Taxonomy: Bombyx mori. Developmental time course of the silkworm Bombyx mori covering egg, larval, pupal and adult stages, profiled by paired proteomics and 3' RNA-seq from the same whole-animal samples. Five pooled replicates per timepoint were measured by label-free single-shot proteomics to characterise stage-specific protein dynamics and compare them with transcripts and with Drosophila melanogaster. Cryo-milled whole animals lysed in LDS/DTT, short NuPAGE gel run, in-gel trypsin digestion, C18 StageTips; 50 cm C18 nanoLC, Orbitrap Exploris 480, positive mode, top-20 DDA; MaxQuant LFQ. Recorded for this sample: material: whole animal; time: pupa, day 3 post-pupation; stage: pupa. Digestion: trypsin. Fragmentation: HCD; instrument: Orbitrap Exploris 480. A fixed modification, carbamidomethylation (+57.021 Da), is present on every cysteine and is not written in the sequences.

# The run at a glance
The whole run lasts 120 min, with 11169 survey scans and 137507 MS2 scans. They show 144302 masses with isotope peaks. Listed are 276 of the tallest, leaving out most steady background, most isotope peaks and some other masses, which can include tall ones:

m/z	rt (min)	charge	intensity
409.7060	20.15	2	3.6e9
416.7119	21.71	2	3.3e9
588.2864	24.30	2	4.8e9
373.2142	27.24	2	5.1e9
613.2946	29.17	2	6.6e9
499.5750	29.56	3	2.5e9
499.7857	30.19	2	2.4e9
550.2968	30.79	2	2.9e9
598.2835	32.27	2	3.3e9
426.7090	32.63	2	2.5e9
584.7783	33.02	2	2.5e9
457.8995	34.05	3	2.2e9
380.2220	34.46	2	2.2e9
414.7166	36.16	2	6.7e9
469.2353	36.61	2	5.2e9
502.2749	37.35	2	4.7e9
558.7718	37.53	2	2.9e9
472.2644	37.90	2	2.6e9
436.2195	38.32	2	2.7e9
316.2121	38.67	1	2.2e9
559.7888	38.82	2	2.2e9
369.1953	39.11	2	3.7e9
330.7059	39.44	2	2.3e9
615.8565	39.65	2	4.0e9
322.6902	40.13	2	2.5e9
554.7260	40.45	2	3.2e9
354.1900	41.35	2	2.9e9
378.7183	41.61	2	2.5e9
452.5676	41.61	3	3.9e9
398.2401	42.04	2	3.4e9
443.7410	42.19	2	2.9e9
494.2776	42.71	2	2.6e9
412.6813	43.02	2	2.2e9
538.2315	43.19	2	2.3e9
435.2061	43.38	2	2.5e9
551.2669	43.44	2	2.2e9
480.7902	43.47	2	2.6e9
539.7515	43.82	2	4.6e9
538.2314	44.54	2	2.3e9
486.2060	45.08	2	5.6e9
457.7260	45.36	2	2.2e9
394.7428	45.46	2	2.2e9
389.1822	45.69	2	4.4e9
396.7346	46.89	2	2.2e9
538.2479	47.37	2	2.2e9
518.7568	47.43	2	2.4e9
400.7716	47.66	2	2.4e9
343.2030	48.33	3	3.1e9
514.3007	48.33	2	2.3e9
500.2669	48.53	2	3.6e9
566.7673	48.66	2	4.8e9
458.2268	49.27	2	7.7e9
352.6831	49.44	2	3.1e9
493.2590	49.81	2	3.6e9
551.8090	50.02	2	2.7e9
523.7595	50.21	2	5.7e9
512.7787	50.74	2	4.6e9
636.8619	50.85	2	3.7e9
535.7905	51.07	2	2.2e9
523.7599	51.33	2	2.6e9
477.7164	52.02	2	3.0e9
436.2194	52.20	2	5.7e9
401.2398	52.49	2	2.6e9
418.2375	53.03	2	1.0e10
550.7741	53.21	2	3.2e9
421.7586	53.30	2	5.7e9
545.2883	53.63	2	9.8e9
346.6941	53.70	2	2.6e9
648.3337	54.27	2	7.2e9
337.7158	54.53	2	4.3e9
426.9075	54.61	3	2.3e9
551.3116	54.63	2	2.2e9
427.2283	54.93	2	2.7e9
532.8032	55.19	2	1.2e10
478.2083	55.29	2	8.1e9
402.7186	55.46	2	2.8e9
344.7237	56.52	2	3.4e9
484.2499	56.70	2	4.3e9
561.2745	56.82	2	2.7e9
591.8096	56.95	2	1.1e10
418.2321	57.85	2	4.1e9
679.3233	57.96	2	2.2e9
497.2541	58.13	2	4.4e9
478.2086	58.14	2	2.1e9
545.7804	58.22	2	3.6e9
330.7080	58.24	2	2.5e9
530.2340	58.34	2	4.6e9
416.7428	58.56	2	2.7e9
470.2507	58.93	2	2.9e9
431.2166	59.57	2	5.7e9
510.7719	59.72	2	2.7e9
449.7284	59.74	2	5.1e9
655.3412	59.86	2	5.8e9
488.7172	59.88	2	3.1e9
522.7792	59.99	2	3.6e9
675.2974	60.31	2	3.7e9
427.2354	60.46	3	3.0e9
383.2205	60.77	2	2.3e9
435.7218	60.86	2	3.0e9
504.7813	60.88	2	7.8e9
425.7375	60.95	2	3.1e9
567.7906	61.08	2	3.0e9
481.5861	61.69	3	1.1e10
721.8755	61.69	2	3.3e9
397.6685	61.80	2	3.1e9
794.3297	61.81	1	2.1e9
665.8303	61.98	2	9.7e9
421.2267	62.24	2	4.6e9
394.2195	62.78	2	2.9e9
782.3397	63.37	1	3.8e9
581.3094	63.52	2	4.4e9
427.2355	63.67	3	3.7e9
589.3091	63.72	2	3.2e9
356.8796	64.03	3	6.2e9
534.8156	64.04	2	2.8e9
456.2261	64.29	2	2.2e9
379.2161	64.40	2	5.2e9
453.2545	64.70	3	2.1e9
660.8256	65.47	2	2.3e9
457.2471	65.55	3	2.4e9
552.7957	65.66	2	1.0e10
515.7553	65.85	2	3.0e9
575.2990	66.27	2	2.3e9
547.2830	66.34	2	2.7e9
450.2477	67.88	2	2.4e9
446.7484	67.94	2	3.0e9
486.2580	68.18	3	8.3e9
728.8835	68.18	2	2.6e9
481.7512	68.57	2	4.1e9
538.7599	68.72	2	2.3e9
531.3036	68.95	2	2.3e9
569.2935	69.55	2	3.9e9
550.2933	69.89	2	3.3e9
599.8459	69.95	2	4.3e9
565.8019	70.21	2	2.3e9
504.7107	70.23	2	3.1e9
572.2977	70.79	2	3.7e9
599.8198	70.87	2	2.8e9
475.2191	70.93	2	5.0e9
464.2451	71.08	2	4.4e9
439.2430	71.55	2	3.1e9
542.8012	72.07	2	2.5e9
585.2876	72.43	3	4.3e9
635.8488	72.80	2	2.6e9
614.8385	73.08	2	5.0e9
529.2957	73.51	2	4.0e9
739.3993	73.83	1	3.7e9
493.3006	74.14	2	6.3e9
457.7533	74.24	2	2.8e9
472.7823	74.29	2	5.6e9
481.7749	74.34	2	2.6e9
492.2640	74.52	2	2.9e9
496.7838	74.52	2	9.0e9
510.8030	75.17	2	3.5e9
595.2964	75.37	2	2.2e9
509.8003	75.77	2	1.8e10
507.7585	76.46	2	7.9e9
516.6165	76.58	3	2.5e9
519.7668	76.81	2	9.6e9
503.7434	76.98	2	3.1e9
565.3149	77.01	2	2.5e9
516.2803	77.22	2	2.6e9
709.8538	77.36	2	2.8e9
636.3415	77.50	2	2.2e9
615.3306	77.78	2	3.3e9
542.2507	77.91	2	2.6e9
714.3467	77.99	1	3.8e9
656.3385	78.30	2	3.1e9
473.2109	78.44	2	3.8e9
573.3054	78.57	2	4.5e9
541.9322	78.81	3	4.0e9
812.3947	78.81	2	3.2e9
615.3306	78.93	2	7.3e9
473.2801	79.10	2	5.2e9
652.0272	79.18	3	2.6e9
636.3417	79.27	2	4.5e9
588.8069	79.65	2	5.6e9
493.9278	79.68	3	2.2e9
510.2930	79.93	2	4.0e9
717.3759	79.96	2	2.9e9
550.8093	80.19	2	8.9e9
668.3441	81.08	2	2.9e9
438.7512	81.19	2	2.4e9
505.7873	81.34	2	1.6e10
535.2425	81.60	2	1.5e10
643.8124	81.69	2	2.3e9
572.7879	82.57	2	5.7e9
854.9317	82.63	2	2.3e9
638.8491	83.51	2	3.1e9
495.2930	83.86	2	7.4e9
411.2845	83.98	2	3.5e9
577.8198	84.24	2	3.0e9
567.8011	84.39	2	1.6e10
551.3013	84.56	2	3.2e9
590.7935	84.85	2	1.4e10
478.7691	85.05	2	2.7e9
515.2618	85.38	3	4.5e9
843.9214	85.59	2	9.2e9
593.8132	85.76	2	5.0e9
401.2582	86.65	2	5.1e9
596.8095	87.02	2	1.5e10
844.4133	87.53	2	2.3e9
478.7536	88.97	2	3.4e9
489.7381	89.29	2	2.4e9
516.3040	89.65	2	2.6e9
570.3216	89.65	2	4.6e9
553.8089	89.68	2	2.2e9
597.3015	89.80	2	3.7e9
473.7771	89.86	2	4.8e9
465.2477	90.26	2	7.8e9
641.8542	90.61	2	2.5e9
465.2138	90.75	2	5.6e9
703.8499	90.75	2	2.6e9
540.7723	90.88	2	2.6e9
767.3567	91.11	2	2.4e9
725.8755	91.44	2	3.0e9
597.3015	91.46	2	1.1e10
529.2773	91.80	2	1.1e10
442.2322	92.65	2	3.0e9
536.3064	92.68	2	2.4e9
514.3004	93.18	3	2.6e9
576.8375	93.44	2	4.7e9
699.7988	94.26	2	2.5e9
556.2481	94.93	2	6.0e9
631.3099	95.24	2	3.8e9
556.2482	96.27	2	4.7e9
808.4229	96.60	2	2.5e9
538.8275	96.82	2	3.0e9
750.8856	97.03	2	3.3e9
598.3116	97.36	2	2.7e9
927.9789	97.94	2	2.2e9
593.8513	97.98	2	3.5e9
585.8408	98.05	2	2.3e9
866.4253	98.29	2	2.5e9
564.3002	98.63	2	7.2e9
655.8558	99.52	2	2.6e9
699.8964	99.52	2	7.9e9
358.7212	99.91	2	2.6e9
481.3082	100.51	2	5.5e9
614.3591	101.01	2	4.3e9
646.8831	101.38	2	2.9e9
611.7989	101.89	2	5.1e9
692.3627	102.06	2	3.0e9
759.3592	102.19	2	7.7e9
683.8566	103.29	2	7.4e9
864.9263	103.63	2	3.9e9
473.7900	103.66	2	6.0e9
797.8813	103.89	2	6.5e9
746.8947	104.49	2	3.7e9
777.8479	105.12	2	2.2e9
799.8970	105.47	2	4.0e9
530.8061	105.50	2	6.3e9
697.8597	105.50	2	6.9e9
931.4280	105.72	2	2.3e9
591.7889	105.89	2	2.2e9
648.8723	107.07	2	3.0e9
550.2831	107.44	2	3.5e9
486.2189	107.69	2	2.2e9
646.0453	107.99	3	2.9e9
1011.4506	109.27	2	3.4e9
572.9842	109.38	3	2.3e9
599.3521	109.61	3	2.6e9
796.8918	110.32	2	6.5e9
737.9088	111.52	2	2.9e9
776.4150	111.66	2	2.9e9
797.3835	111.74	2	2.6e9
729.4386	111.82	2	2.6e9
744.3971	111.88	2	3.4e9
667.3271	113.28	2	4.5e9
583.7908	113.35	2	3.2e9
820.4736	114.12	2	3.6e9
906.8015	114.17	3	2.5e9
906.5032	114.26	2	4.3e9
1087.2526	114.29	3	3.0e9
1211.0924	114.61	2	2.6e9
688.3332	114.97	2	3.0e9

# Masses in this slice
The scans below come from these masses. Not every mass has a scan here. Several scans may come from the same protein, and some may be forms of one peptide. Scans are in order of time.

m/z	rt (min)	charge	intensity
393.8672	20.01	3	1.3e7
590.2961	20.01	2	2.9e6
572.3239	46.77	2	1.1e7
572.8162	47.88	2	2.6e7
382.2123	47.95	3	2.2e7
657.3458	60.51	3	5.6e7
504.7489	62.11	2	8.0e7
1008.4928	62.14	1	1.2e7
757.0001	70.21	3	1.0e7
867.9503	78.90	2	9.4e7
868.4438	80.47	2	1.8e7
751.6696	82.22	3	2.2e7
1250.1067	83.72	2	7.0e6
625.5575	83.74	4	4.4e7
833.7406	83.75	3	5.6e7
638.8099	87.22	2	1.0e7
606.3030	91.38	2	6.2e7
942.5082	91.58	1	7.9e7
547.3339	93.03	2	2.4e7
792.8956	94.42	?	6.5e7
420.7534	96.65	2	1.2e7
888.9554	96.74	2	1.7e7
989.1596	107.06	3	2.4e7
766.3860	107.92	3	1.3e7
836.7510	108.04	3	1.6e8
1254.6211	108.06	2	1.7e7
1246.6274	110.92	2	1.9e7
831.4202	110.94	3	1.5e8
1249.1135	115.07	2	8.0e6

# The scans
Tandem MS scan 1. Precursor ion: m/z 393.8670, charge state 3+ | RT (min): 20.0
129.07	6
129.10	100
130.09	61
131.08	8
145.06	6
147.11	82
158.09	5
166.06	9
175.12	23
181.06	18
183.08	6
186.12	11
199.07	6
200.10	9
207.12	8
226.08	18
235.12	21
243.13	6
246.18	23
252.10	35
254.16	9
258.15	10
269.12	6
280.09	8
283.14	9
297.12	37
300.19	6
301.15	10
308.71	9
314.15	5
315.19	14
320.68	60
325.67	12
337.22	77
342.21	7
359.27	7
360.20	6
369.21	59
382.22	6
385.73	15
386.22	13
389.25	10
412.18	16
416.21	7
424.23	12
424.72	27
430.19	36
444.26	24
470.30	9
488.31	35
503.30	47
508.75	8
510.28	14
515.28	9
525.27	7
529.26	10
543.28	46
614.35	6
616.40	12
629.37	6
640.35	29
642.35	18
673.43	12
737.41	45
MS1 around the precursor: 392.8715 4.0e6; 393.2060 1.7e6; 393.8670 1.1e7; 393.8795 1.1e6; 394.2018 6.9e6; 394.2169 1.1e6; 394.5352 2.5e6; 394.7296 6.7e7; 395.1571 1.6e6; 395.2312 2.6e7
Ion assignments:
175.12 y1
389.25 y3
503.30 y4
640.35 y5
320.68 y5++
737.41 y6
369.21 y6++
158.09 y1-NH3
186.12 y3-H2O++
360.20 y6-H2O++
424.23 y7-H2O++
424.72 y7-NH3++
226.08 b2-H2O
297.12 b3-H2O
314.15 int NAQ
Candidate: ENAQPHNTIR
Probability correct: 99%
Other possibilities: nothing close
Apparently also in the isolation window: DGKEIVK (2+, m/z 394.73): y1 147.11, y2 246.18, b3 301.15, y3 359.27, b4 430.19, y4 488.31, b5 543.28, y5 616.40, b6 642.35, y6 673.43

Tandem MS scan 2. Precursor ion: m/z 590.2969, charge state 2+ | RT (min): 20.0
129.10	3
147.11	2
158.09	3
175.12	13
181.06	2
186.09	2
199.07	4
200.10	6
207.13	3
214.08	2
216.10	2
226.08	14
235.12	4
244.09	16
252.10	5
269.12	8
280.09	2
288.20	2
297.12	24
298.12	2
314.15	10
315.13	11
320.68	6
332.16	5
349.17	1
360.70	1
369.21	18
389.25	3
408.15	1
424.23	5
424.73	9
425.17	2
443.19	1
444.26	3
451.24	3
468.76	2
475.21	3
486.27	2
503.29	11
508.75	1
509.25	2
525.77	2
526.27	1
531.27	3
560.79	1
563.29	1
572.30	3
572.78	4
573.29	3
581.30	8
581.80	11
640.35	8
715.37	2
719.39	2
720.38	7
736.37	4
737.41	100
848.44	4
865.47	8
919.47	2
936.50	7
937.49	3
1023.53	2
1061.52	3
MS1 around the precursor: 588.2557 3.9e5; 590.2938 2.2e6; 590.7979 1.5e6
Same neutral mass as scan 1, at another charge and at about the same time. Shared peaks include scan 1's y1, y3, y4, y5, y5++, y6 and y6++.
Ion assignments:
175.12 y1
288.20 y2
389.25 y3
503.29 y4
640.35 y5
320.68 y5++
737.41 y6
369.21 y6++
865.47 y7
936.50 y8
468.76 y8++
525.77 y9++
244.09 b2
315.13 b3
443.19 b4
158.09 y1-NH3
486.27 y4-NH3
720.38 y6-NH3
848.44 y7-NH3
424.23 y7-H2O++
424.73 y7-NH3++
919.47 y8-NH3
226.08 b2-H2O
297.12 b3-H2O
425.17 b4-H2O
216.10 a2
581.30 prec-H2O++
186.09 int NA
200.10 int AQ
207.13 int PH-CO
235.12 int PH
314.15 int NAQ
349.17 int PHN
563.29 int PHNTI
581.80 prec-H2O++ isotope
Candidate: ENAQPHNTIR
Probability correct: 99%
Other possibilities: nothing close

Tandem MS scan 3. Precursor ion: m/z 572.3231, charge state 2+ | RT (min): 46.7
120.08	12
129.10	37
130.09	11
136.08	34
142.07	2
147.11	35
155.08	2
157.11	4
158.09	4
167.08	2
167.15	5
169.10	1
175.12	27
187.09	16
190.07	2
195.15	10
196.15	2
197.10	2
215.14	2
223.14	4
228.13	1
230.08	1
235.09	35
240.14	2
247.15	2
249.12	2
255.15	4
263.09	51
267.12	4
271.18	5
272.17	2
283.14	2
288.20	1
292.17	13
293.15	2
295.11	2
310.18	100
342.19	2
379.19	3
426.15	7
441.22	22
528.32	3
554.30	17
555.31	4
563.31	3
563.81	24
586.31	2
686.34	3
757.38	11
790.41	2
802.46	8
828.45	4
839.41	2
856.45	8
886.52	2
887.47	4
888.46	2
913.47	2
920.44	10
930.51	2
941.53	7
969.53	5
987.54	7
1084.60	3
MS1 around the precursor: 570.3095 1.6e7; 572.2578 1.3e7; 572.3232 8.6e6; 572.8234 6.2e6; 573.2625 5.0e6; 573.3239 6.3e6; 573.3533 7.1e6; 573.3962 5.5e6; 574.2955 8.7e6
Ion assignments:
175.12 y1
288.20 y2
802.46 y7
930.51 y8
987.54 y9
342.19 b3
586.31 b5
757.38 b7
379.19 b7++
856.45 b8
969.53 b9
157.11 y1-H2O
158.09 y1-NH3
271.18 y2-NH3
197.10 b2-NH3
839.41 b8-NH3
828.45 a8
941.53 a9
563.81 prec-NH3++
283.14 int GQP
120.08 immonium F
Candidate: RGQPFNGVIR
Probability correct: 99%
Other possibilities: nothing close

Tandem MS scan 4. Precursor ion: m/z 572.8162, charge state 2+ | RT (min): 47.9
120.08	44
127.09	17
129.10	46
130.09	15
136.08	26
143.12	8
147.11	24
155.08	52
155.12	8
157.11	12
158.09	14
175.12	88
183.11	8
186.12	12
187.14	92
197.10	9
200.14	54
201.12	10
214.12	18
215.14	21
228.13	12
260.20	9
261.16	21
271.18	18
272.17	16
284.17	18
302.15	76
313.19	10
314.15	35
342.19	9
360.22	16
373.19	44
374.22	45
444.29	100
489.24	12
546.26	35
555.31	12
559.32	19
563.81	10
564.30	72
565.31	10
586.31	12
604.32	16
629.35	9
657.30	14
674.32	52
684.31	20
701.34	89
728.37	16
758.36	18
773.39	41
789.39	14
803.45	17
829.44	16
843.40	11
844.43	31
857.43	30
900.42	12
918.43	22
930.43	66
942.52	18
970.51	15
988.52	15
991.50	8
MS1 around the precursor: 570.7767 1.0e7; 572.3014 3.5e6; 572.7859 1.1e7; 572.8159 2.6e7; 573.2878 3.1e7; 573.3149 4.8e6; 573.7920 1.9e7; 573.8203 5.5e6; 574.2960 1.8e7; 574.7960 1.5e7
Relative to scan 3, this peptide measures about 0.99 Da heavier. Shared peaks include scan 3's b3, b5 and y1. Shifted by that mass: scan 3's b7 to 758.36, b8 to 857.43, b9 to 970.51, y7 to 803.45, y9 to 988.52.
Ion assignments:
175.12 y1
444.29 y4
559.32 y5
803.45 y7
988.52 y9
342.19 b3
586.31 b5
701.34 b6
758.36 b7
857.43 b8
970.51 b9
157.11 y1-H2O
158.09 y1-NH3
271.18 y2-NH3
197.10 b2-NH3
684.31 b6-NH3
829.44 a8
942.52 a9
563.81 prec-H2O++
564.30 prec-NH3++
373.19 int QPF
120.08 immonium F
Candidate: RGQPFN[+0.9840]GVIR
Probability correct: 99%
Other possibilities: nothing close

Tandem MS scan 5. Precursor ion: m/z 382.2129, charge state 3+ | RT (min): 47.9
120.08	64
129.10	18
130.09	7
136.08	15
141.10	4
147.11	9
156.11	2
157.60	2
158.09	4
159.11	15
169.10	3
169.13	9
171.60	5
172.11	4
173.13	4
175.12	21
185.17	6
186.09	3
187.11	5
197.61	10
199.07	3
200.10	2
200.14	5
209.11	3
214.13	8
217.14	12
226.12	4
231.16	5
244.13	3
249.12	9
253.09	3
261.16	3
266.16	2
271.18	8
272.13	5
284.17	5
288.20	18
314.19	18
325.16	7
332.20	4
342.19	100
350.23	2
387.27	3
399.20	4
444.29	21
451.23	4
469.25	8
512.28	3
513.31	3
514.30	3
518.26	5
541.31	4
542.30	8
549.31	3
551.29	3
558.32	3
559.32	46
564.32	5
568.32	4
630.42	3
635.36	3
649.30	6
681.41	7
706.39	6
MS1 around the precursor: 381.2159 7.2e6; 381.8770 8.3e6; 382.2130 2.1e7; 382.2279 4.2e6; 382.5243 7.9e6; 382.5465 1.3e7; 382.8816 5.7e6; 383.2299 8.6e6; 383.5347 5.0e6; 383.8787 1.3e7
Same neutral mass as scan 4, in a different charge state and at about the same time. Recurring here: scan 4's b3, y1, y4 and y5.
Ion assignments:
175.12 y1
288.20 y2
387.27 y3
444.29 y4
559.32 y5
706.39 y6
214.13 b2
342.19 b3
171.60 b3++
158.09 y1-NH3
271.18 y2-NH3
542.30 y5-NH3
325.16 b3-NH3
314.19 a3
226.12 int QP
272.13 int N[+0.9840]GV
120.08 immonium F
Candidate: RGQPFN[+0.9840]GVIR
Probability correct: 99%
Other possibilities: nothing close

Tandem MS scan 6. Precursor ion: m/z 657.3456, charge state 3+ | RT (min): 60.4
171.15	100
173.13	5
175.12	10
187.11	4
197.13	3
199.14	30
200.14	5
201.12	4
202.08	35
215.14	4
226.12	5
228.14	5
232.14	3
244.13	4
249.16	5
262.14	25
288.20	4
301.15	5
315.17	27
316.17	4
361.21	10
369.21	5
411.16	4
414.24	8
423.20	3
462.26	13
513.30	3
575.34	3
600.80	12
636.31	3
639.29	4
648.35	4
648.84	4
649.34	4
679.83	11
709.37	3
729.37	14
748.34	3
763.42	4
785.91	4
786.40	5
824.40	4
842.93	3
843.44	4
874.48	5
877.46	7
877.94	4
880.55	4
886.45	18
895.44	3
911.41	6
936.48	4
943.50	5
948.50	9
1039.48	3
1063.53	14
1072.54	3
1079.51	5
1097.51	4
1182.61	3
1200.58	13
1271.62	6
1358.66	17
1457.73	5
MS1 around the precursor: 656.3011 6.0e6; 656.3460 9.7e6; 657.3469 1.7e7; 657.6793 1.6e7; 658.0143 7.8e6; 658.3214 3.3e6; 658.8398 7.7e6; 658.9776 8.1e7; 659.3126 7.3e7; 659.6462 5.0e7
Ion assignments:
262.14 y2
361.21 y3
462.26 y4
575.34 y5
763.42 y7
877.46 y8
948.50 y9
1063.53 y10
1200.58 y11
600.80 y11++
1271.62 y12
636.31 y12++
1358.66 y13
679.83 y13++
1457.73 y14
729.37 y14++
785.91 y15++
842.93 y16++
886.45 y17++
199.14 b2
513.30 b5
244.13 y2-H2O
171.15 a2
173.13 int TV-CO
187.11 int VS
197.13 int TL-H2O
200.14 int NL-CO
201.12 int TV
202.08 int SN
215.14 int TL
228.14 int NL
301.15 int VSN
315.17 int SNL
414.24 int VSNL
Candidate: VVSNLVSAHDANSTLTVDK
Probability correct: 99%
Other possibilities: nothing close

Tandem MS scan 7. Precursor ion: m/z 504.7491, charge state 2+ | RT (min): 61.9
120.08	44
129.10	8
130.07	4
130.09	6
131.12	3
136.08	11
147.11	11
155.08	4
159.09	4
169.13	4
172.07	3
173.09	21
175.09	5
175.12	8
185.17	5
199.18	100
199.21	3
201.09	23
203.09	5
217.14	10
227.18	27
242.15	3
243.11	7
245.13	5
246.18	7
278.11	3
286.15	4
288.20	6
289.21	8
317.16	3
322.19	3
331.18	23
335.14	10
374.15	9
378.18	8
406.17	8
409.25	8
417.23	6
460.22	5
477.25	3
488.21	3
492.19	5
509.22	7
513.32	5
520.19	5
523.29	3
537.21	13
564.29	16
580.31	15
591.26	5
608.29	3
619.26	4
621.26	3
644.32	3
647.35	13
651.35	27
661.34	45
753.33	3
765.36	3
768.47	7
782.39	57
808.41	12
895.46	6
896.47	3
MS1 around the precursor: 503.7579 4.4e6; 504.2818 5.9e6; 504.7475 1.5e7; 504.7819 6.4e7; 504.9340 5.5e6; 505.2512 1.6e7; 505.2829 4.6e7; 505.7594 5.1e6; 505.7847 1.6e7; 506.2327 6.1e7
Ion assignments:
175.12 y1
564.29 y4
661.34 y5
331.18 y5++
808.41 y6
201.09 b2
286.15 y2-NH3
644.32 y5-NH3
460.22 y7-H2O++
173.09 a2
120.08 immonium F
Candidate: AEFPFNQR
Probability correct: 99%
Other possibilities: nothing close
Apparently also in the isolation window: LIMAGNYVK (2+, m/z 504.78): y1 147.11, b2 227.18, y2 246.18, y3 409.25, y4 523.29, y5 580.31, y6 651.35, y7 782.39

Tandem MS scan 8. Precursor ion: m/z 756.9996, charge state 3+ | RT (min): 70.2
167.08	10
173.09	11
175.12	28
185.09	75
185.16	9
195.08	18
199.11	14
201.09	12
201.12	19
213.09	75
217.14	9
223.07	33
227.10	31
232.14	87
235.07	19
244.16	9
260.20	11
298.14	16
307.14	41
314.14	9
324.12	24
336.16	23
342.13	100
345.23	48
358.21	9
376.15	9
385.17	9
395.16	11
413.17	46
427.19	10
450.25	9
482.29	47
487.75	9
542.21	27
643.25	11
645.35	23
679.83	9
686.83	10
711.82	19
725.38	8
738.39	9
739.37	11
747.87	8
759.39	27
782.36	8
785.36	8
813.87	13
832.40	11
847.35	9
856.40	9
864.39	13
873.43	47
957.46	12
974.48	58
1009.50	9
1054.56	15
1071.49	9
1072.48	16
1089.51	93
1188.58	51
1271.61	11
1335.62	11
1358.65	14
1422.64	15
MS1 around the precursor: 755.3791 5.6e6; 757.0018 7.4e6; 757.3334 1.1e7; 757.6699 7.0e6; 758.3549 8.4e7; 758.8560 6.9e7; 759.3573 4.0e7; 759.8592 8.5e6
Ion assignments:
175.12 y1
232.14 y2
345.23 y3
482.29 y4
645.35 y5
759.39 y6
873.43 y7
974.48 y8
487.75 y8++
1089.51 y9
1188.58 y10
1335.62 y11
1422.64 y12
711.82 y12++
785.36 y13++
813.87 y14++
864.39 y15++
213.09 b2
342.13 b3
413.17 b4
542.21 b5
643.25 b6
847.35 b8
856.40 y7-NH3
957.46 y8-NH3
1071.49 y9-H2O
1072.48 y9-NH3
1271.61 y11-CH4SO
1358.65 y12-CH4SO
679.83 y12-CH4SO++
832.40 y15-CH4SO++
195.08 b2-H2O
324.12 b3-H2O
395.16 b4-H2O
185.09 a2
314.14 a3
385.17 a4
173.09 int EA-CO
199.11 int PE-CO
201.09 int EA
227.10 int PE
235.07 int SM[+15.9949]
298.14 int PEA
427.19 int PEAE
Candidate: DPEAETGFSM[+15.9949]VDTNNYHIGR
Probability correct: 99%
Other possibilities: nothing close

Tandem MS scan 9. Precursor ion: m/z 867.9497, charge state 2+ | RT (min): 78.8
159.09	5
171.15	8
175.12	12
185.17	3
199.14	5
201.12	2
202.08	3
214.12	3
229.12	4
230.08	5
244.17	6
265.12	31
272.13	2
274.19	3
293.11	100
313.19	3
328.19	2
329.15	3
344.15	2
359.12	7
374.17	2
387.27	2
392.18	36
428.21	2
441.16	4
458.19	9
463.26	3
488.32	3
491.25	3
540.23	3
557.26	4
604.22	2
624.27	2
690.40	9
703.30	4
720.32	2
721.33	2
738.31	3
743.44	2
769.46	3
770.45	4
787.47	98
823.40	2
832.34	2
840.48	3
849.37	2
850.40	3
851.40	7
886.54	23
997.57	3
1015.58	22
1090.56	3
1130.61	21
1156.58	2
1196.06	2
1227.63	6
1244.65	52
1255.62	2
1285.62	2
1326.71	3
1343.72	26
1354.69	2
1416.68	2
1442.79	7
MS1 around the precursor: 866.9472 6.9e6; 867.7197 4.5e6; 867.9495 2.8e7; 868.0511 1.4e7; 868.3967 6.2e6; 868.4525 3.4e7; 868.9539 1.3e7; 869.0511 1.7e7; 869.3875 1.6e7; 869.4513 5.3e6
Ion assignments:
175.12 y1
274.19 y2
387.27 y3
488.32 y4
787.47 y7
886.54 y8
1015.58 y9
1130.61 y10
1244.65 y11
1343.72 y12
1442.79 y13
293.11 b2
392.18 b3
491.25 b4
720.32 b6
849.37 b7
769.46 y7-H2O
770.45 y7-NH3
997.57 y9-H2O
1227.63 y11-NH3
1326.71 y12-NH3
374.17 b3-H2O
703.30 b6-NH3
832.34 b7-NH3
265.12 a2
463.26 a4
171.15 int VV-CO
199.14 int VV
201.12 int EV-CO
202.08 int ND-CO
214.12 int VN
229.12 int EV
230.08 int ND
313.19 int VVN
328.19 int EVV
329.15 int VND
344.15 int DEV
359.12 int NDE
428.21 int VVND
458.19 int VNDE
Candidate: YEVVNDEVPTTTIVR
Probability correct: 99%
Other possibilities: nothing close

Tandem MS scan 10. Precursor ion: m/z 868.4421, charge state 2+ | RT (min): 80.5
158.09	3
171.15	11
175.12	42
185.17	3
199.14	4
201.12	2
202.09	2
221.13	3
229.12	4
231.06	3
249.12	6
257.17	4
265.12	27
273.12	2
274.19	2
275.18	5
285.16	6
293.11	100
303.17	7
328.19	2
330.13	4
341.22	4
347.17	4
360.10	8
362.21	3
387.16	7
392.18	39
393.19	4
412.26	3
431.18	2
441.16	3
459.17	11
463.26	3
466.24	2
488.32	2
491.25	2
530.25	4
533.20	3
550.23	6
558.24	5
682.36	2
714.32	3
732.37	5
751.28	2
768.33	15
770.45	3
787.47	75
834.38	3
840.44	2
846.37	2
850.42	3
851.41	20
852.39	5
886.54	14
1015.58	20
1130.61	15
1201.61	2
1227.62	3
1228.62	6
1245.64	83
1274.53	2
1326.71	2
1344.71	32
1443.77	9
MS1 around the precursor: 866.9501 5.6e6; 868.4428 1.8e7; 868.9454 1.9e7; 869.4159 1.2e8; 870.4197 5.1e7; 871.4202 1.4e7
Against scan 9, the neutral mass is about 0.98 Da heavier. Shared peaks include that scan's b4, y1, y2, y4, y7, y8, y9 and y10. Moved by the same mass: that scan's y11 to 1245.64, y12 to 1344.71, y13 to 1443.77.
Ion assignments:
175.12 y1
274.19 y2
488.32 y4
787.47 y7
886.54 y8
1015.58 y9
1130.61 y10
1245.64 y11
1344.71 y12
1443.77 y13
293.11 b2
392.18 b3
491.25 b4
158.09 y1-NH3
257.17 y2-NH3
770.45 y7-NH3
1227.62 y11-H2O
265.12 a2
463.26 a4
171.15 int VV-CO
199.14 int VV
201.12 int EV-CO
229.12 int EV
231.06 int N[+0.9840]D
328.19 int EVV
330.13 int VN[+0.9840]D
360.10 int N[+0.9840]DE
459.17 int VN[+0.9840]DE
Candidate: YEVVN[+0.9840]DEVPTTTIVR
Probability correct: 90%
Other possibilities: nothing close

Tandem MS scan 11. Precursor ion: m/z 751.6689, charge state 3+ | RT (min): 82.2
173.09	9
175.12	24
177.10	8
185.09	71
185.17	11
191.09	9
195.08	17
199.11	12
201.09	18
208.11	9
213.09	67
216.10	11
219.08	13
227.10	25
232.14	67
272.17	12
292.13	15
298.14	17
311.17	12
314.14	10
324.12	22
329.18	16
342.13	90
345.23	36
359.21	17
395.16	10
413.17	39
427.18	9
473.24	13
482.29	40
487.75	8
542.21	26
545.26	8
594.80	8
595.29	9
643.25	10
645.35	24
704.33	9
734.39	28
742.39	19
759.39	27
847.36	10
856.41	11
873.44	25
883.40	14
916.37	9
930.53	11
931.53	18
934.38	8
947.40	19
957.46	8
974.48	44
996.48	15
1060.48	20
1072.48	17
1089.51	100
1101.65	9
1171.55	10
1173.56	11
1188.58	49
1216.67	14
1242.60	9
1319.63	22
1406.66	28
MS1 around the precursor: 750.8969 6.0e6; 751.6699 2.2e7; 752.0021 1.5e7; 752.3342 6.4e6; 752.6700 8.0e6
Relative to scan 8, the neutral mass is about 15.99 Da lighter. Shared peaks include scan 8's y4, y5, y6, y7, y8, y8++, y9 and y10. Shifted by that mass, divided by the ion's charge: that scan's y11 to 1319.63, y12 to 1406.66, y15++ to 856.41.
Ion assignments:
175.12 y1
232.14 y2
345.23 y3
482.29 y4
645.35 y5
759.39 y6
873.44 y7
974.48 y8
487.75 y8++
1089.51 y9
545.26 y9++
1188.58 y10
594.80 y10++
1319.63 y11
1406.66 y12
856.41 y15++
213.09 b2
342.13 b3
413.17 b4
542.21 b5
643.25 b6
847.36 b8
934.38 b9
957.46 y8-NH3
1072.48 y9-NH3
1171.55 y10-NH3
1060.48 y19-H2O++
195.08 b2-H2O
324.12 b3-H2O
395.16 b4-H2O
916.37 b9-H2O
185.09 a2
314.14 a3
173.09 int EA-CO
191.09 int SM-CO
199.11 int PE-CO
201.09 int EA
216.10 int TN
219.08 int SM
227.10 int PE
292.13 int GFS
298.14 int PEA
427.18 int PEAE
595.29 y10++ isotope
Candidate: DPEAETGFSMVDTNNYHIGR
Probability correct: 99%
Other possibilities: nothing close

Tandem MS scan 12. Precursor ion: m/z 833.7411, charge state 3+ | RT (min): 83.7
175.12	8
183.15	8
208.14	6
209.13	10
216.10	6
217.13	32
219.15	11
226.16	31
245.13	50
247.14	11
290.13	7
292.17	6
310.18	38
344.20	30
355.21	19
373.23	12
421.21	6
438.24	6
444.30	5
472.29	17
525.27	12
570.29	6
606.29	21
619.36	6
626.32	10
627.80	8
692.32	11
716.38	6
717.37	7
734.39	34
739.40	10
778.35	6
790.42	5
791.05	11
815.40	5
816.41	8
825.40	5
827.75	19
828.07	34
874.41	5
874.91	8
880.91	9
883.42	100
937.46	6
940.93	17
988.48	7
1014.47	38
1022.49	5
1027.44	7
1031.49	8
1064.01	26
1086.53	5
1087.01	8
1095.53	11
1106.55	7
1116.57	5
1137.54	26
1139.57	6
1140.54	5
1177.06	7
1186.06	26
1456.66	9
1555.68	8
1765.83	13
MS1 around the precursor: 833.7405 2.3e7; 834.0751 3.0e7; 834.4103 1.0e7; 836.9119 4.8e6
Ion assignments:
310.18 y2
438.24 y3
525.27 y4
626.32 y5
739.40 y6
1139.57 y9
570.29 y9++
627.80 y10++
692.32 y11++
1555.68 y13
778.35 y13++
1765.83 y15
883.42 y15++
940.93 y16++
1014.47 y17++
1064.01 y18++
1137.54 y19++
1186.06 y20++
791.05 y20+++
226.16 b2
373.23 b3
472.29 b4
619.36 b5
734.39 b6
1116.57 b10
880.91 b15++
937.46 b16++
1031.49 b18++
1095.53 b19++
1177.06 b20++
292.17 y2-H2O
421.21 y3-NH3
874.41 y15-H2O++
874.91 y15-NH3++
208.14 b2-H2O
209.13 b2-NH3
355.21 b3-H2O
716.38 b6-H2O
717.37 b6-NH3
1022.49 b18-H2O++
1086.53 b19-H2O++
1087.01 b19-NH3++
444.30 a4
827.75 prec-H2O+++
828.07 prec-NH3+++
216.10 int SQ
217.13 int PF-CO
219.15 int FV-CO
245.13 int PF
247.14 int FV
344.20 int PFV
606.29 int PFVFD
Candidate: KPFVFDPIGDEDREDITSQYK
Probability correct: 99%
Other possibilities: nothing close

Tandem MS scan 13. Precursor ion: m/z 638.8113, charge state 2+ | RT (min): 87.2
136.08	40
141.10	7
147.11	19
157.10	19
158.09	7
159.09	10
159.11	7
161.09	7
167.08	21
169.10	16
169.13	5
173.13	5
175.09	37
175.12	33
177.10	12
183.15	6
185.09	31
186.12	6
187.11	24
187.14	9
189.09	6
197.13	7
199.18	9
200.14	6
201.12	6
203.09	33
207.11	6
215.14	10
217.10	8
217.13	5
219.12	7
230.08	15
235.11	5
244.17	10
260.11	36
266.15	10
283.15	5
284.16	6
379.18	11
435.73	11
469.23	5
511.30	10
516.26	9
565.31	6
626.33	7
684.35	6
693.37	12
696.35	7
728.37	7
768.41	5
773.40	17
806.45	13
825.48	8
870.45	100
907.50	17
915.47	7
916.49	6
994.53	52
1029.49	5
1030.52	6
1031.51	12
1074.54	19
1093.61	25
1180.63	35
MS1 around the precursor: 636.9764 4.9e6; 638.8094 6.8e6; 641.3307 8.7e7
Ion assignments:
187.11 y2
511.30 y5
626.33 y6
773.40 y7
870.45 y8
435.73 y8++
1074.54 y10
203.09 b2
260.11 b3
169.10 y2-H2O
175.09 a2
266.15 int PAP
516.26 int PFDR
684.35 int PFDRPA
Candidate: AMGFPFDRPAPA
Probability correct: 98%
Other possibilities: nothing close

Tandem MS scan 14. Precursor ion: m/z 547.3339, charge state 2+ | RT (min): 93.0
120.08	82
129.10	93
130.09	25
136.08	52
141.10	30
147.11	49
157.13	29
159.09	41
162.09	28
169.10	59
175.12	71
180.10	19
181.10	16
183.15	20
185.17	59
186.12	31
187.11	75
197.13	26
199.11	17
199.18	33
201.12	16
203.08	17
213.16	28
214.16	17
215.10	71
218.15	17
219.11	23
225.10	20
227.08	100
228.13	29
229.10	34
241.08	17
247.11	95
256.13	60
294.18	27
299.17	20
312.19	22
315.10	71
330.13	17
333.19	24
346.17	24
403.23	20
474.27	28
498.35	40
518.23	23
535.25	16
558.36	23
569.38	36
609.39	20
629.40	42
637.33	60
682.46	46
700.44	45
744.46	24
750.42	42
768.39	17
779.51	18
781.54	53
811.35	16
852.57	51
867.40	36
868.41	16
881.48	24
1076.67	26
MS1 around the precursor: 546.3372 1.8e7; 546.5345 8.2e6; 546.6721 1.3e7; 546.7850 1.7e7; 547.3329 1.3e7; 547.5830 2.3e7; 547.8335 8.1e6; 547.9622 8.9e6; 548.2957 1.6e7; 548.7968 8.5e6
Ion assignments: no assignments
Candidate: no peptide assigned

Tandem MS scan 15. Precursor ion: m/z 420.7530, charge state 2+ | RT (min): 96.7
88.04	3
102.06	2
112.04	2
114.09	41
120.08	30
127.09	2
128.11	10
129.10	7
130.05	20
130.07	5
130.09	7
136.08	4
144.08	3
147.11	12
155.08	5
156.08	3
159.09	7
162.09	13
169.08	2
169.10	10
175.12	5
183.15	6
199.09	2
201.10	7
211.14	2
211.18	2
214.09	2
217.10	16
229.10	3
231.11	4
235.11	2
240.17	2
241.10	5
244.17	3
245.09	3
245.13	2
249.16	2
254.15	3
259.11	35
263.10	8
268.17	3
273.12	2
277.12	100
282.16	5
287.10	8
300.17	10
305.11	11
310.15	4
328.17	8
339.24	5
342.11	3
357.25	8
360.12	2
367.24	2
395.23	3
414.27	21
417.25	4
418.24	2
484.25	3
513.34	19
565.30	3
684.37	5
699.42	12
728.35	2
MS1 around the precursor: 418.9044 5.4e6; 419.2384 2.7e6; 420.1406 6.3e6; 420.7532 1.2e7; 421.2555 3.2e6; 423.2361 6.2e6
Ion assignments:
147.11 y1
357.25 y3
414.27 y4
513.34 y5
699.42 y6
328.17 b2
484.25 b4
129.10 y1-H2O
130.09 y1-NH3
339.24 y3-H2O
310.15 b2-H2O
114.09 a1
300.17 a2
254.15 int VGP
268.17 int GPI
367.24 int VGPI
159.09 immonium W
Candidate: [+42.0106]-VWVGPIK
Probability correct: 90%
Other possibilities: nothing close

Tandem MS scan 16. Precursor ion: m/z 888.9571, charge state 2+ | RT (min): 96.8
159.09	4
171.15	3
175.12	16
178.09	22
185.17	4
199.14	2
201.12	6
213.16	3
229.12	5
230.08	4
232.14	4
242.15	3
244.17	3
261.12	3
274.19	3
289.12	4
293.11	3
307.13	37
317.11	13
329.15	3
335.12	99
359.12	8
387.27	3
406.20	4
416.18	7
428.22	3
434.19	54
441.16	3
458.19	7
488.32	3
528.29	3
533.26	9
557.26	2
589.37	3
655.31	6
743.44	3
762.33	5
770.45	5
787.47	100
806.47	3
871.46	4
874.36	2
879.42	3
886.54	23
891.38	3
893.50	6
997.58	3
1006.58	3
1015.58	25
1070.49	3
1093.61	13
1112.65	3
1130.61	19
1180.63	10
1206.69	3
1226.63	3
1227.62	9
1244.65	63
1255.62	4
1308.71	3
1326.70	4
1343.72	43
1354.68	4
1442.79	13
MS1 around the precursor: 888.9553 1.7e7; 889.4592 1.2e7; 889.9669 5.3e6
Relative to scan 9, the neutral mass is about 42.01 Da heavier. The peaks in common include scan 9's y4, y7, y8, y9, y10, y11, y12 and y13. Moved by the same mass: scan 9's b2 to 335.12, b3 to 434.19, b4 to 533.26, b6 to 762.33, b7 to 891.38.
Ion assignments:
175.12 y1
274.19 y2
387.27 y3
488.32 y4
589.37 y5
787.47 y7
886.54 y8
1015.58 y9
1130.61 y10
1244.65 y11
1343.72 y12
1442.79 y13
335.12 b2
434.19 b3
533.26 b4
762.33 b6
891.38 b7
770.45 y7-NH3
997.58 y9-H2O
1227.62 y11-NH3
1326.70 y12-NH3
317.11 b2-H2O
416.18 b3-H2O
178.09 a1
307.13 a2
406.20 a3
171.15 int VV-CO
185.17 int IV-CO
199.14 int VV
201.12 int EV-CO
213.16 int IV
229.12 int EV
230.08 int ND
329.15 int VND
359.12 int NDE
428.22 int VVND
458.19 int VNDE
Candidate: [+42.0106]-YEVVNDEVPTTTIVR
Probability correct: 85%
Other possibilities: something unlisted [15%]

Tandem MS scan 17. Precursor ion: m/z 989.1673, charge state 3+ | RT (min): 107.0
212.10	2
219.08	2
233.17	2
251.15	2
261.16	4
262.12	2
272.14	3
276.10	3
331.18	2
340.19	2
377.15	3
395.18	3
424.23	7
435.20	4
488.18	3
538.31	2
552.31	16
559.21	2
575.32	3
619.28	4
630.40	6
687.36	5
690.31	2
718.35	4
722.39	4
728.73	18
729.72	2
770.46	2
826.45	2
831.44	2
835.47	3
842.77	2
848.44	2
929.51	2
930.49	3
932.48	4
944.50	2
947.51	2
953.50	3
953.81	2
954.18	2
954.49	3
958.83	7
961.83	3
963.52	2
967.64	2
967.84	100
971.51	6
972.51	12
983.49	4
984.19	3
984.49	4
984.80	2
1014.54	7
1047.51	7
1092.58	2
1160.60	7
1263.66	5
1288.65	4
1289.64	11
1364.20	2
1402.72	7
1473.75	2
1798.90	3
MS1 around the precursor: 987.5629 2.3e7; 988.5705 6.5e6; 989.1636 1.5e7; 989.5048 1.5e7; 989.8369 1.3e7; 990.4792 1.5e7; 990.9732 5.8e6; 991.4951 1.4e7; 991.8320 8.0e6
Ion assignments:
687.36 y6
552.31 y9++
930.49 y17++
1014.54 y19++
1092.58 y20++
219.08 b2
276.10 b3
826.45 y7-NH3
1288.65 y11-NH3
1263.66 y23-NH3++
212.10 b3-CH4SO
967.84 prec-CH4SO+++
983.49 prec-NH3+++
Candidate: AM[+15.9949]GFPFDRPAPAATTLSDFLRPNMAVR
Probability correct: 90%
Other possibilities: nothing close
Apparently also in the isolation window: EFNDALELDTIVNASGDR (2+, m/z 989.97): y6 619.28, b6 690.31, y7 718.35, y8 831.44, y9 932.48, y10 1047.51, y11 1160.60, y12 1289.64, y13 1402.72, y14 1473.75

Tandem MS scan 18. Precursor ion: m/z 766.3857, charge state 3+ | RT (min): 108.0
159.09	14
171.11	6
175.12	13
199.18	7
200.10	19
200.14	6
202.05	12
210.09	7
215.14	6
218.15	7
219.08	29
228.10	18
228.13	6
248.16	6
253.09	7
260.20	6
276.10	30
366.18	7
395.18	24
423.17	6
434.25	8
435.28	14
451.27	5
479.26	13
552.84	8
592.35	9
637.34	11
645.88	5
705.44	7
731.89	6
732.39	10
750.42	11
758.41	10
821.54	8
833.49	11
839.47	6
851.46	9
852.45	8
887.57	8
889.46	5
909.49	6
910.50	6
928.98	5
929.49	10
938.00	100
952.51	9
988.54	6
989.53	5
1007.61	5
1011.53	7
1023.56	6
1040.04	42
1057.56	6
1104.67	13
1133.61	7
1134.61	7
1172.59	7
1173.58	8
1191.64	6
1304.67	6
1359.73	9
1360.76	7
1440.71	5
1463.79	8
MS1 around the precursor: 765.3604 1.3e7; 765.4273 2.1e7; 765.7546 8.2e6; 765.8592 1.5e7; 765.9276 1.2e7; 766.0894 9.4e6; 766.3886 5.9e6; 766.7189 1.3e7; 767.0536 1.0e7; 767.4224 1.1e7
Relative to scan 17, this peptide measures about 668.34 Da lighter. Shared peaks include scan 17's b2 and b3. Moved by the same mass, divided by the ion's charge: that scan's y20++ to 758.41 (y14++ here).
Ion assignments:
175.12 y1
435.28 y3
637.34 y5
750.42 y6
851.46 y7
952.51 y8
1023.56 y9
1191.64 y11
1359.73 y13
758.41 y14++
889.46 y16++
938.00 y17++
1011.53 y18++
1040.04 y19++
219.08 b2
276.10 b3
423.17 b4
928.98 y17-H2O++
929.49 y17-NH3++
395.18 a4
215.14 int TL
Candidate: AM[+15.9949]GFPFDRPAPAATTLSDFLR
Probability correct: 99%
Other possibilities: nothing close

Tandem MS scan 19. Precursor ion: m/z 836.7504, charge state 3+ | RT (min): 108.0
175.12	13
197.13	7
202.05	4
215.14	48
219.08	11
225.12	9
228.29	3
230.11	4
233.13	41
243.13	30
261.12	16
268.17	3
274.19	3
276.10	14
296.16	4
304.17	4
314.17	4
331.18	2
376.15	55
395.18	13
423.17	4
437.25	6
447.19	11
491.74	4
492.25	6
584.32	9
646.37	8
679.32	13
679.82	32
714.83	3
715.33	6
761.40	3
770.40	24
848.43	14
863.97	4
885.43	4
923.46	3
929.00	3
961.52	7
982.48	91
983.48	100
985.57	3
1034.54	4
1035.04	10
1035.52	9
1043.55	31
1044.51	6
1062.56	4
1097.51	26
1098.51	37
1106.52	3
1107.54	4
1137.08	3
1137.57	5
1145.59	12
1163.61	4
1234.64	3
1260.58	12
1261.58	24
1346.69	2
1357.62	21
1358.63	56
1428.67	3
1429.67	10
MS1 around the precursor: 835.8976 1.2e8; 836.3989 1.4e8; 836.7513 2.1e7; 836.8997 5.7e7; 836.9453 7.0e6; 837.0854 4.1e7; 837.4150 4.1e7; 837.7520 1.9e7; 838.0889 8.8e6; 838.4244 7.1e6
Relative to scan 18, the neutral mass is about 211.09 Da heavier. Shared peaks include scan 18's b2, b3 and b4. Moved by the same mass: scan 18's y3 to 646.37 (y5 here), y5 to 848.43 (y7 here), y6 to 961.52 (y8 here), y7 to 1062.56 (y9 here), y8 to 1163.61 (y10 here).
Ion assignments:
230.11 y2
646.37 y5
761.40 y6
848.43 y7
961.52 y8
1062.56 y9
1163.61 y10
863.97 y16++
1043.55 y19++
1145.59 y21++
219.08 b2
276.10 b3
423.17 b4
1106.52 b10
1034.54 y19-H2O++
1035.04 y19-NH3++
1137.08 y21-NH3++
1428.67 b14-H2O
1429.67 b14-NH3
715.33 b14-NH3++
395.18 a4
1137.57 y21-NH3++ isotope
Candidate: AM[+15.9949]GFPFDRPAPAATTLSDFLRPN
Probability correct: 99%
Other possibilities: nothing close

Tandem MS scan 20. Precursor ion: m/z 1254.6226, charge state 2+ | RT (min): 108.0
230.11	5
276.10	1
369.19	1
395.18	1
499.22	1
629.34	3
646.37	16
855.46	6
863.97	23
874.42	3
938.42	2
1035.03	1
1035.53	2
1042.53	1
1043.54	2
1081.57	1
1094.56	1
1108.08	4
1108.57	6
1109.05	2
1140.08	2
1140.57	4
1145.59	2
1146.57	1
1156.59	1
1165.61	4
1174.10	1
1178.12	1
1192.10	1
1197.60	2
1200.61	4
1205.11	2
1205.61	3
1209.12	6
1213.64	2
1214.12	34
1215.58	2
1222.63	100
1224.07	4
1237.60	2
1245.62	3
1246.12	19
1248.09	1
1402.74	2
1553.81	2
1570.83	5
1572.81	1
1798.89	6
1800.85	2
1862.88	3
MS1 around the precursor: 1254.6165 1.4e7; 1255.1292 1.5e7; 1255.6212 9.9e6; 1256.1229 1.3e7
Same neutral mass as scan 19, at another charge and at about the same time. The peaks in common include scan 19's b3, y2, y5, y16++, y19++ and y21++.
Ion assignments:
230.11 y2
646.37 y5
1402.74 y13
1570.83 y15
863.97 y16++
1043.54 y19++
1145.59 y21++
276.10 b3
938.42 b8
874.42 b17++
1862.88 b18
1140.08 b21++
369.19 y3-NH3
629.34 y5-NH3
1146.57 y10-NH3
1553.81 y15-NH3
855.46 y16-NH3++
1035.03 y19-NH3++
1108.08 y20-H2O++
1108.57 y20-NH3++
1798.89 b18-CH4SO
1222.63 prec-CH4SO++
1245.62 prec-H2O++
1246.12 prec-NH3++
1035.53 y19-NH3++ isotope
1140.57 b21++ isotope
Candidate: AM[+15.9949]GFPFDRPAPAATTLSDFLRPN
Probability correct: 90%
Other possibilities: nothing close

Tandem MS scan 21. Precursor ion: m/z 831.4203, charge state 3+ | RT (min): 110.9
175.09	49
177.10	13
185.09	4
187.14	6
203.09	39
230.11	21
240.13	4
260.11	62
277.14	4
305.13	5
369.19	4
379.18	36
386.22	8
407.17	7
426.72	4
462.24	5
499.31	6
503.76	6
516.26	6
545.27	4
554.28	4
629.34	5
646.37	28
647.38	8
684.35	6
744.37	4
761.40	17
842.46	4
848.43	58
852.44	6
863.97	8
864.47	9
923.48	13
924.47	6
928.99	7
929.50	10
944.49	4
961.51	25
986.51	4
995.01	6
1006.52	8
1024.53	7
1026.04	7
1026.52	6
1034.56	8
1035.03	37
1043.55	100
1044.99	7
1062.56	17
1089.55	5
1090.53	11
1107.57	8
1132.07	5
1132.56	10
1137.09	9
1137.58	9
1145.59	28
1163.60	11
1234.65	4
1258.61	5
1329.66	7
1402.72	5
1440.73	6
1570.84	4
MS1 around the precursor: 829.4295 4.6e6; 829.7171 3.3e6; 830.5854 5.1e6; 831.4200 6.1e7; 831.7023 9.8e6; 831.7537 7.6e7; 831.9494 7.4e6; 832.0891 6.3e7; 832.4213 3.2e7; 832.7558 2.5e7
Relative to scan 19, this peptide measures about 15.99 Da lighter. Shared peaks include scan 19's y6, y7, y8, y9, y10, y16++, y19++ and y21++. Moved by the same mass: that scan's b2 to 203.09, b3 to 260.11, b4 to 407.17, b10 to 1090.53.
Ion assignments:
230.11 y2
386.22 y3
499.31 y4
646.37 y5
761.40 y6
848.43 y7
961.51 y8
1062.56 y9
1163.60 y10
1234.65 y11
1402.72 y13
1570.84 y15
863.97 y16++
995.01 y18++
1043.55 y19++
1145.59 y21++
203.09 b2
260.11 b3
407.17 b4
1090.53 b10
1258.61 b12
1329.66 b13
1132.07 b21++
369.19 y3-NH3
629.34 y5-NH3
744.37 y6-NH3
944.49 y8-NH3
986.51 y18-NH3++
1035.03 y19-NH3++
1137.09 y21-NH3++
175.09 a2
379.18 a4
240.13 int APA
516.26 int PFDR
684.35 int PFDRPA
864.47 y16++ isotope
Candidate: AMGFPFDRPAPAATTLSDFLRPN
Probability correct: 99%
Other possibilities: nothing close

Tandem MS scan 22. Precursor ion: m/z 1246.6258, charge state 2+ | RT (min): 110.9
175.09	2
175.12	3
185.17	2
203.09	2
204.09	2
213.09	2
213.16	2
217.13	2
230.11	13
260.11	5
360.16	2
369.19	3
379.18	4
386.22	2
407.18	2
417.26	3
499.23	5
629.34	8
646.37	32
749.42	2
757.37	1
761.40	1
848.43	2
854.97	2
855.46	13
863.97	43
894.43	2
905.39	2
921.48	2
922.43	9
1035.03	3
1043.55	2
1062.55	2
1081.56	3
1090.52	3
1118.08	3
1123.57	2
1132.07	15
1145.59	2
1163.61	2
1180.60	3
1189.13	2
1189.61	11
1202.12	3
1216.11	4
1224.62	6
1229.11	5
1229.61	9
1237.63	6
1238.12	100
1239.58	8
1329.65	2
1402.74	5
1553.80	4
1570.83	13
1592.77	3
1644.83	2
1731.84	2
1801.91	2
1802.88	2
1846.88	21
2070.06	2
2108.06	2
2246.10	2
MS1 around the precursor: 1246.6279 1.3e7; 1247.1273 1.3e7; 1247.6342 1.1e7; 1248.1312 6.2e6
Same neutral mass as scan 21, at another charge and at about the same time. Recurring here: that scan's y7, y9, y10, y13, y15, y16++, y19++ and y21++.
Ion assignments:
230.11 y2
386.22 y3
646.37 y5
761.40 y6
848.43 y7
1062.55 y9
1163.61 y10
1402.74 y13
1570.83 y15
863.97 y16++
921.48 y17++
1043.55 y19++
1145.59 y21++
203.09 b2
260.11 b3
407.18 b4
922.43 b8
1090.52 b10
1329.65 b13
1644.83 b16
1731.84 b17
1846.88 b18
1132.07 b21++
1180.60 b22++
213.09 y2-NH3
369.19 y3-NH3
629.34 y5-NH3
1553.80 y15-NH3
854.97 y16-H2O++
855.46 y16-NH3++
1035.03 y19-NH3++
905.39 b8-NH3
757.37 b15-H2O++
2246.10 b21-NH3
175.09 a2
379.18 a4
894.43 a8
1237.63 prec-H2O++
1238.12 prec-NH3++
360.16 int PFD
417.26 int FLR
Candidate: AMGFPFDRPAPAATTLSDFLRPN
Probability correct: 99%
Other possibilities: nothing close

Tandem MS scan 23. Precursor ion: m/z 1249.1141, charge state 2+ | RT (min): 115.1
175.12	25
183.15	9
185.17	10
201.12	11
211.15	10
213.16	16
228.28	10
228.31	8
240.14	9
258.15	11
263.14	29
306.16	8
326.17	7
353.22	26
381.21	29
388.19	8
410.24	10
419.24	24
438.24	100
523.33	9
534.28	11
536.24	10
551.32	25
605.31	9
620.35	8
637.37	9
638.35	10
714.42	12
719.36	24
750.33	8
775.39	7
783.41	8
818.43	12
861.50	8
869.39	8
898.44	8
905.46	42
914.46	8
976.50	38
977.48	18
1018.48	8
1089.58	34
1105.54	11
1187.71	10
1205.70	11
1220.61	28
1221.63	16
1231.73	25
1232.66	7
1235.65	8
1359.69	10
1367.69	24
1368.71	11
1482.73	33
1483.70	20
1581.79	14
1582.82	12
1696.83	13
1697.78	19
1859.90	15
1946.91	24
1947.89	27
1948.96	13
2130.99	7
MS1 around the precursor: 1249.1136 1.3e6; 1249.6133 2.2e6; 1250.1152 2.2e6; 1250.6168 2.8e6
Ion assignments:
175.12 y1
306.16 y2
419.24 y3
534.28 y4
605.31 y5
719.36 y6
818.43 y7
905.46 y8
976.50 y9
1089.58 y10
1220.61 y11
1367.69 y12
1482.73 y13
1581.79 y14
1696.83 y15
1859.90 y16
1946.91 y17
381.21 b4
438.24 b5
551.32 b6
638.35 b7
620.35 b7-H2O
783.41 b8-H2O
898.44 b9-H2O
240.14 a3
353.22 a4
410.24 a5
185.17 int VI-CO
201.12 int LS
213.16 int VI
258.15 int GLS
Candidate: [-17.0265]-QGVIGLSYDVDFMLASVNADLMR
Probability correct: 99%
Other possibilities: nothing close

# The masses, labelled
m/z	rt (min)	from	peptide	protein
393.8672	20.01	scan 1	ENAQPHNTIR	protein-glutamine gamma-glutamyltransferase (A0A8R2R716)
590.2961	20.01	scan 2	ENAQPHNTIR	protein-glutamine gamma-glutamyltransferase (A0A8R2R716)
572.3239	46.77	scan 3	RGQPFNGVIR	protein-glutamine gamma-glutamyltransferase (A0A8R2R716)
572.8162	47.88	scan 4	RGQPFN[+0.9840]GVIR	protein-glutamine gamma-glutamyltransferase (A0A8R2R716)
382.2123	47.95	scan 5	RGQPFN[+0.9840]GVIR	protein-glutamine gamma-glutamyltransferase (A0A8R2R716)
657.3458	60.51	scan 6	VVSNLVSAHDANSTLTVDK	protein-glutamine gamma-glutamyltransferase (A0A8R2R716)
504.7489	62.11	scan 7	AEFPFNQR	protein-glutamine gamma-glutamyltransferase (A0A8R2R716)
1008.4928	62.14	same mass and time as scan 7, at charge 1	AEFPFNQR	protein-glutamine gamma-glutamyltransferase (A0A8R2R716)
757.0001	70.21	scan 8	DPEAETGFSM[+15.9949]VDTNNYHIGR	protein-glutamine gamma-glutamyltransferase (A0A8R2R716)
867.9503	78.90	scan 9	YEVVNDEVPTTTIVR	protein-glutamine gamma-glutamyltransferase (A0A8R2R716)
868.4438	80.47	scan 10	YEVVN[+0.9840]DEVPTTTIVR	protein-glutamine gamma-glutamyltransferase (A0A8R2R716)
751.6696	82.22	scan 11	DPEAETGFSMVDTNNYHIGR	protein-glutamine gamma-glutamyltransferase (A0A8R2R716)
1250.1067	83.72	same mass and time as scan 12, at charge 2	KPFVFDPIGDEDREDITSQYK	protein-glutamine gamma-glutamyltransferase (A0A8R2R716)
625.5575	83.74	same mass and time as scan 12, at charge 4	KPFVFDPIGDEDREDITSQYK	protein-glutamine gamma-glutamyltransferase (A0A8R2R716)
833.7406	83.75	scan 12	KPFVFDPIGDEDREDITSQYK	protein-glutamine gamma-glutamyltransferase (A0A8R2R716)
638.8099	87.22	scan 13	AMGFPFDRPAPA	Phenoloxidase subunit 1 (Q27451)
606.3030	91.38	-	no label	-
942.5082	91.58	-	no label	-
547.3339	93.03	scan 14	no label	-
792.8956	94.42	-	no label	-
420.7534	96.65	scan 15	[+42.0106]-VWVGPIK	protein-glutamine gamma-glutamyltransferase (A0A8R2R716)
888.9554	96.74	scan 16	[+42.0106]-YEVVNDEVPTTTIVR	protein-glutamine gamma-glutamyltransferase (A0A8R2R716)
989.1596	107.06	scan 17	AM[+15.9949]GFPFDRPAPAATTLSDFLRPNMAVR	Phenoloxidase subunit 1 (Q27451)
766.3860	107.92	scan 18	AM[+15.9949]GFPFDRPAPAATTLSDFLR	Phenoloxidase subunit 1 (Q27451)
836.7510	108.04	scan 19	AM[+15.9949]GFPFDRPAPAATTLSDFLRPN	Phenoloxidase subunit 1 (Q27451)
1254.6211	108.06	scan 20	AM[+15.9949]GFPFDRPAPAATTLSDFLRPN	Phenoloxidase subunit 1 (Q27451)
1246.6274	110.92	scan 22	AMGFPFDRPAPAATTLSDFLRPN	Phenoloxidase subunit 1 (Q27451)
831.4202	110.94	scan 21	AMGFPFDRPAPAATTLSDFLRPN	Phenoloxidase subunit 1 (Q27451)
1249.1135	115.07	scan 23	[-17.0265]-QGVIGLSYDVDFMLASVNADLMR	protein-glutamine gamma-glutamyltransferase (A0A8R2R716)

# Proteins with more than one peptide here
- Scans 1, 2, 3, 4, 5, 6, 7, 8, 9, 10, 11, 12, 15, 16 and 23: 9 peptides of protein-glutamine gamma-glutamyltransferase (A0A8R2R716). These scans cover residues 15-49, 174-180, 207-214, 296-314, 379-401, 405-424 and 430-450 of its 698 residues.
- Scans 13, 17, 18, 19, 20, 21 and 22: 4 peptides of Phenoloxidase subunit 1 (Q27451). These scans cover residues 642-668 of its 685 residues.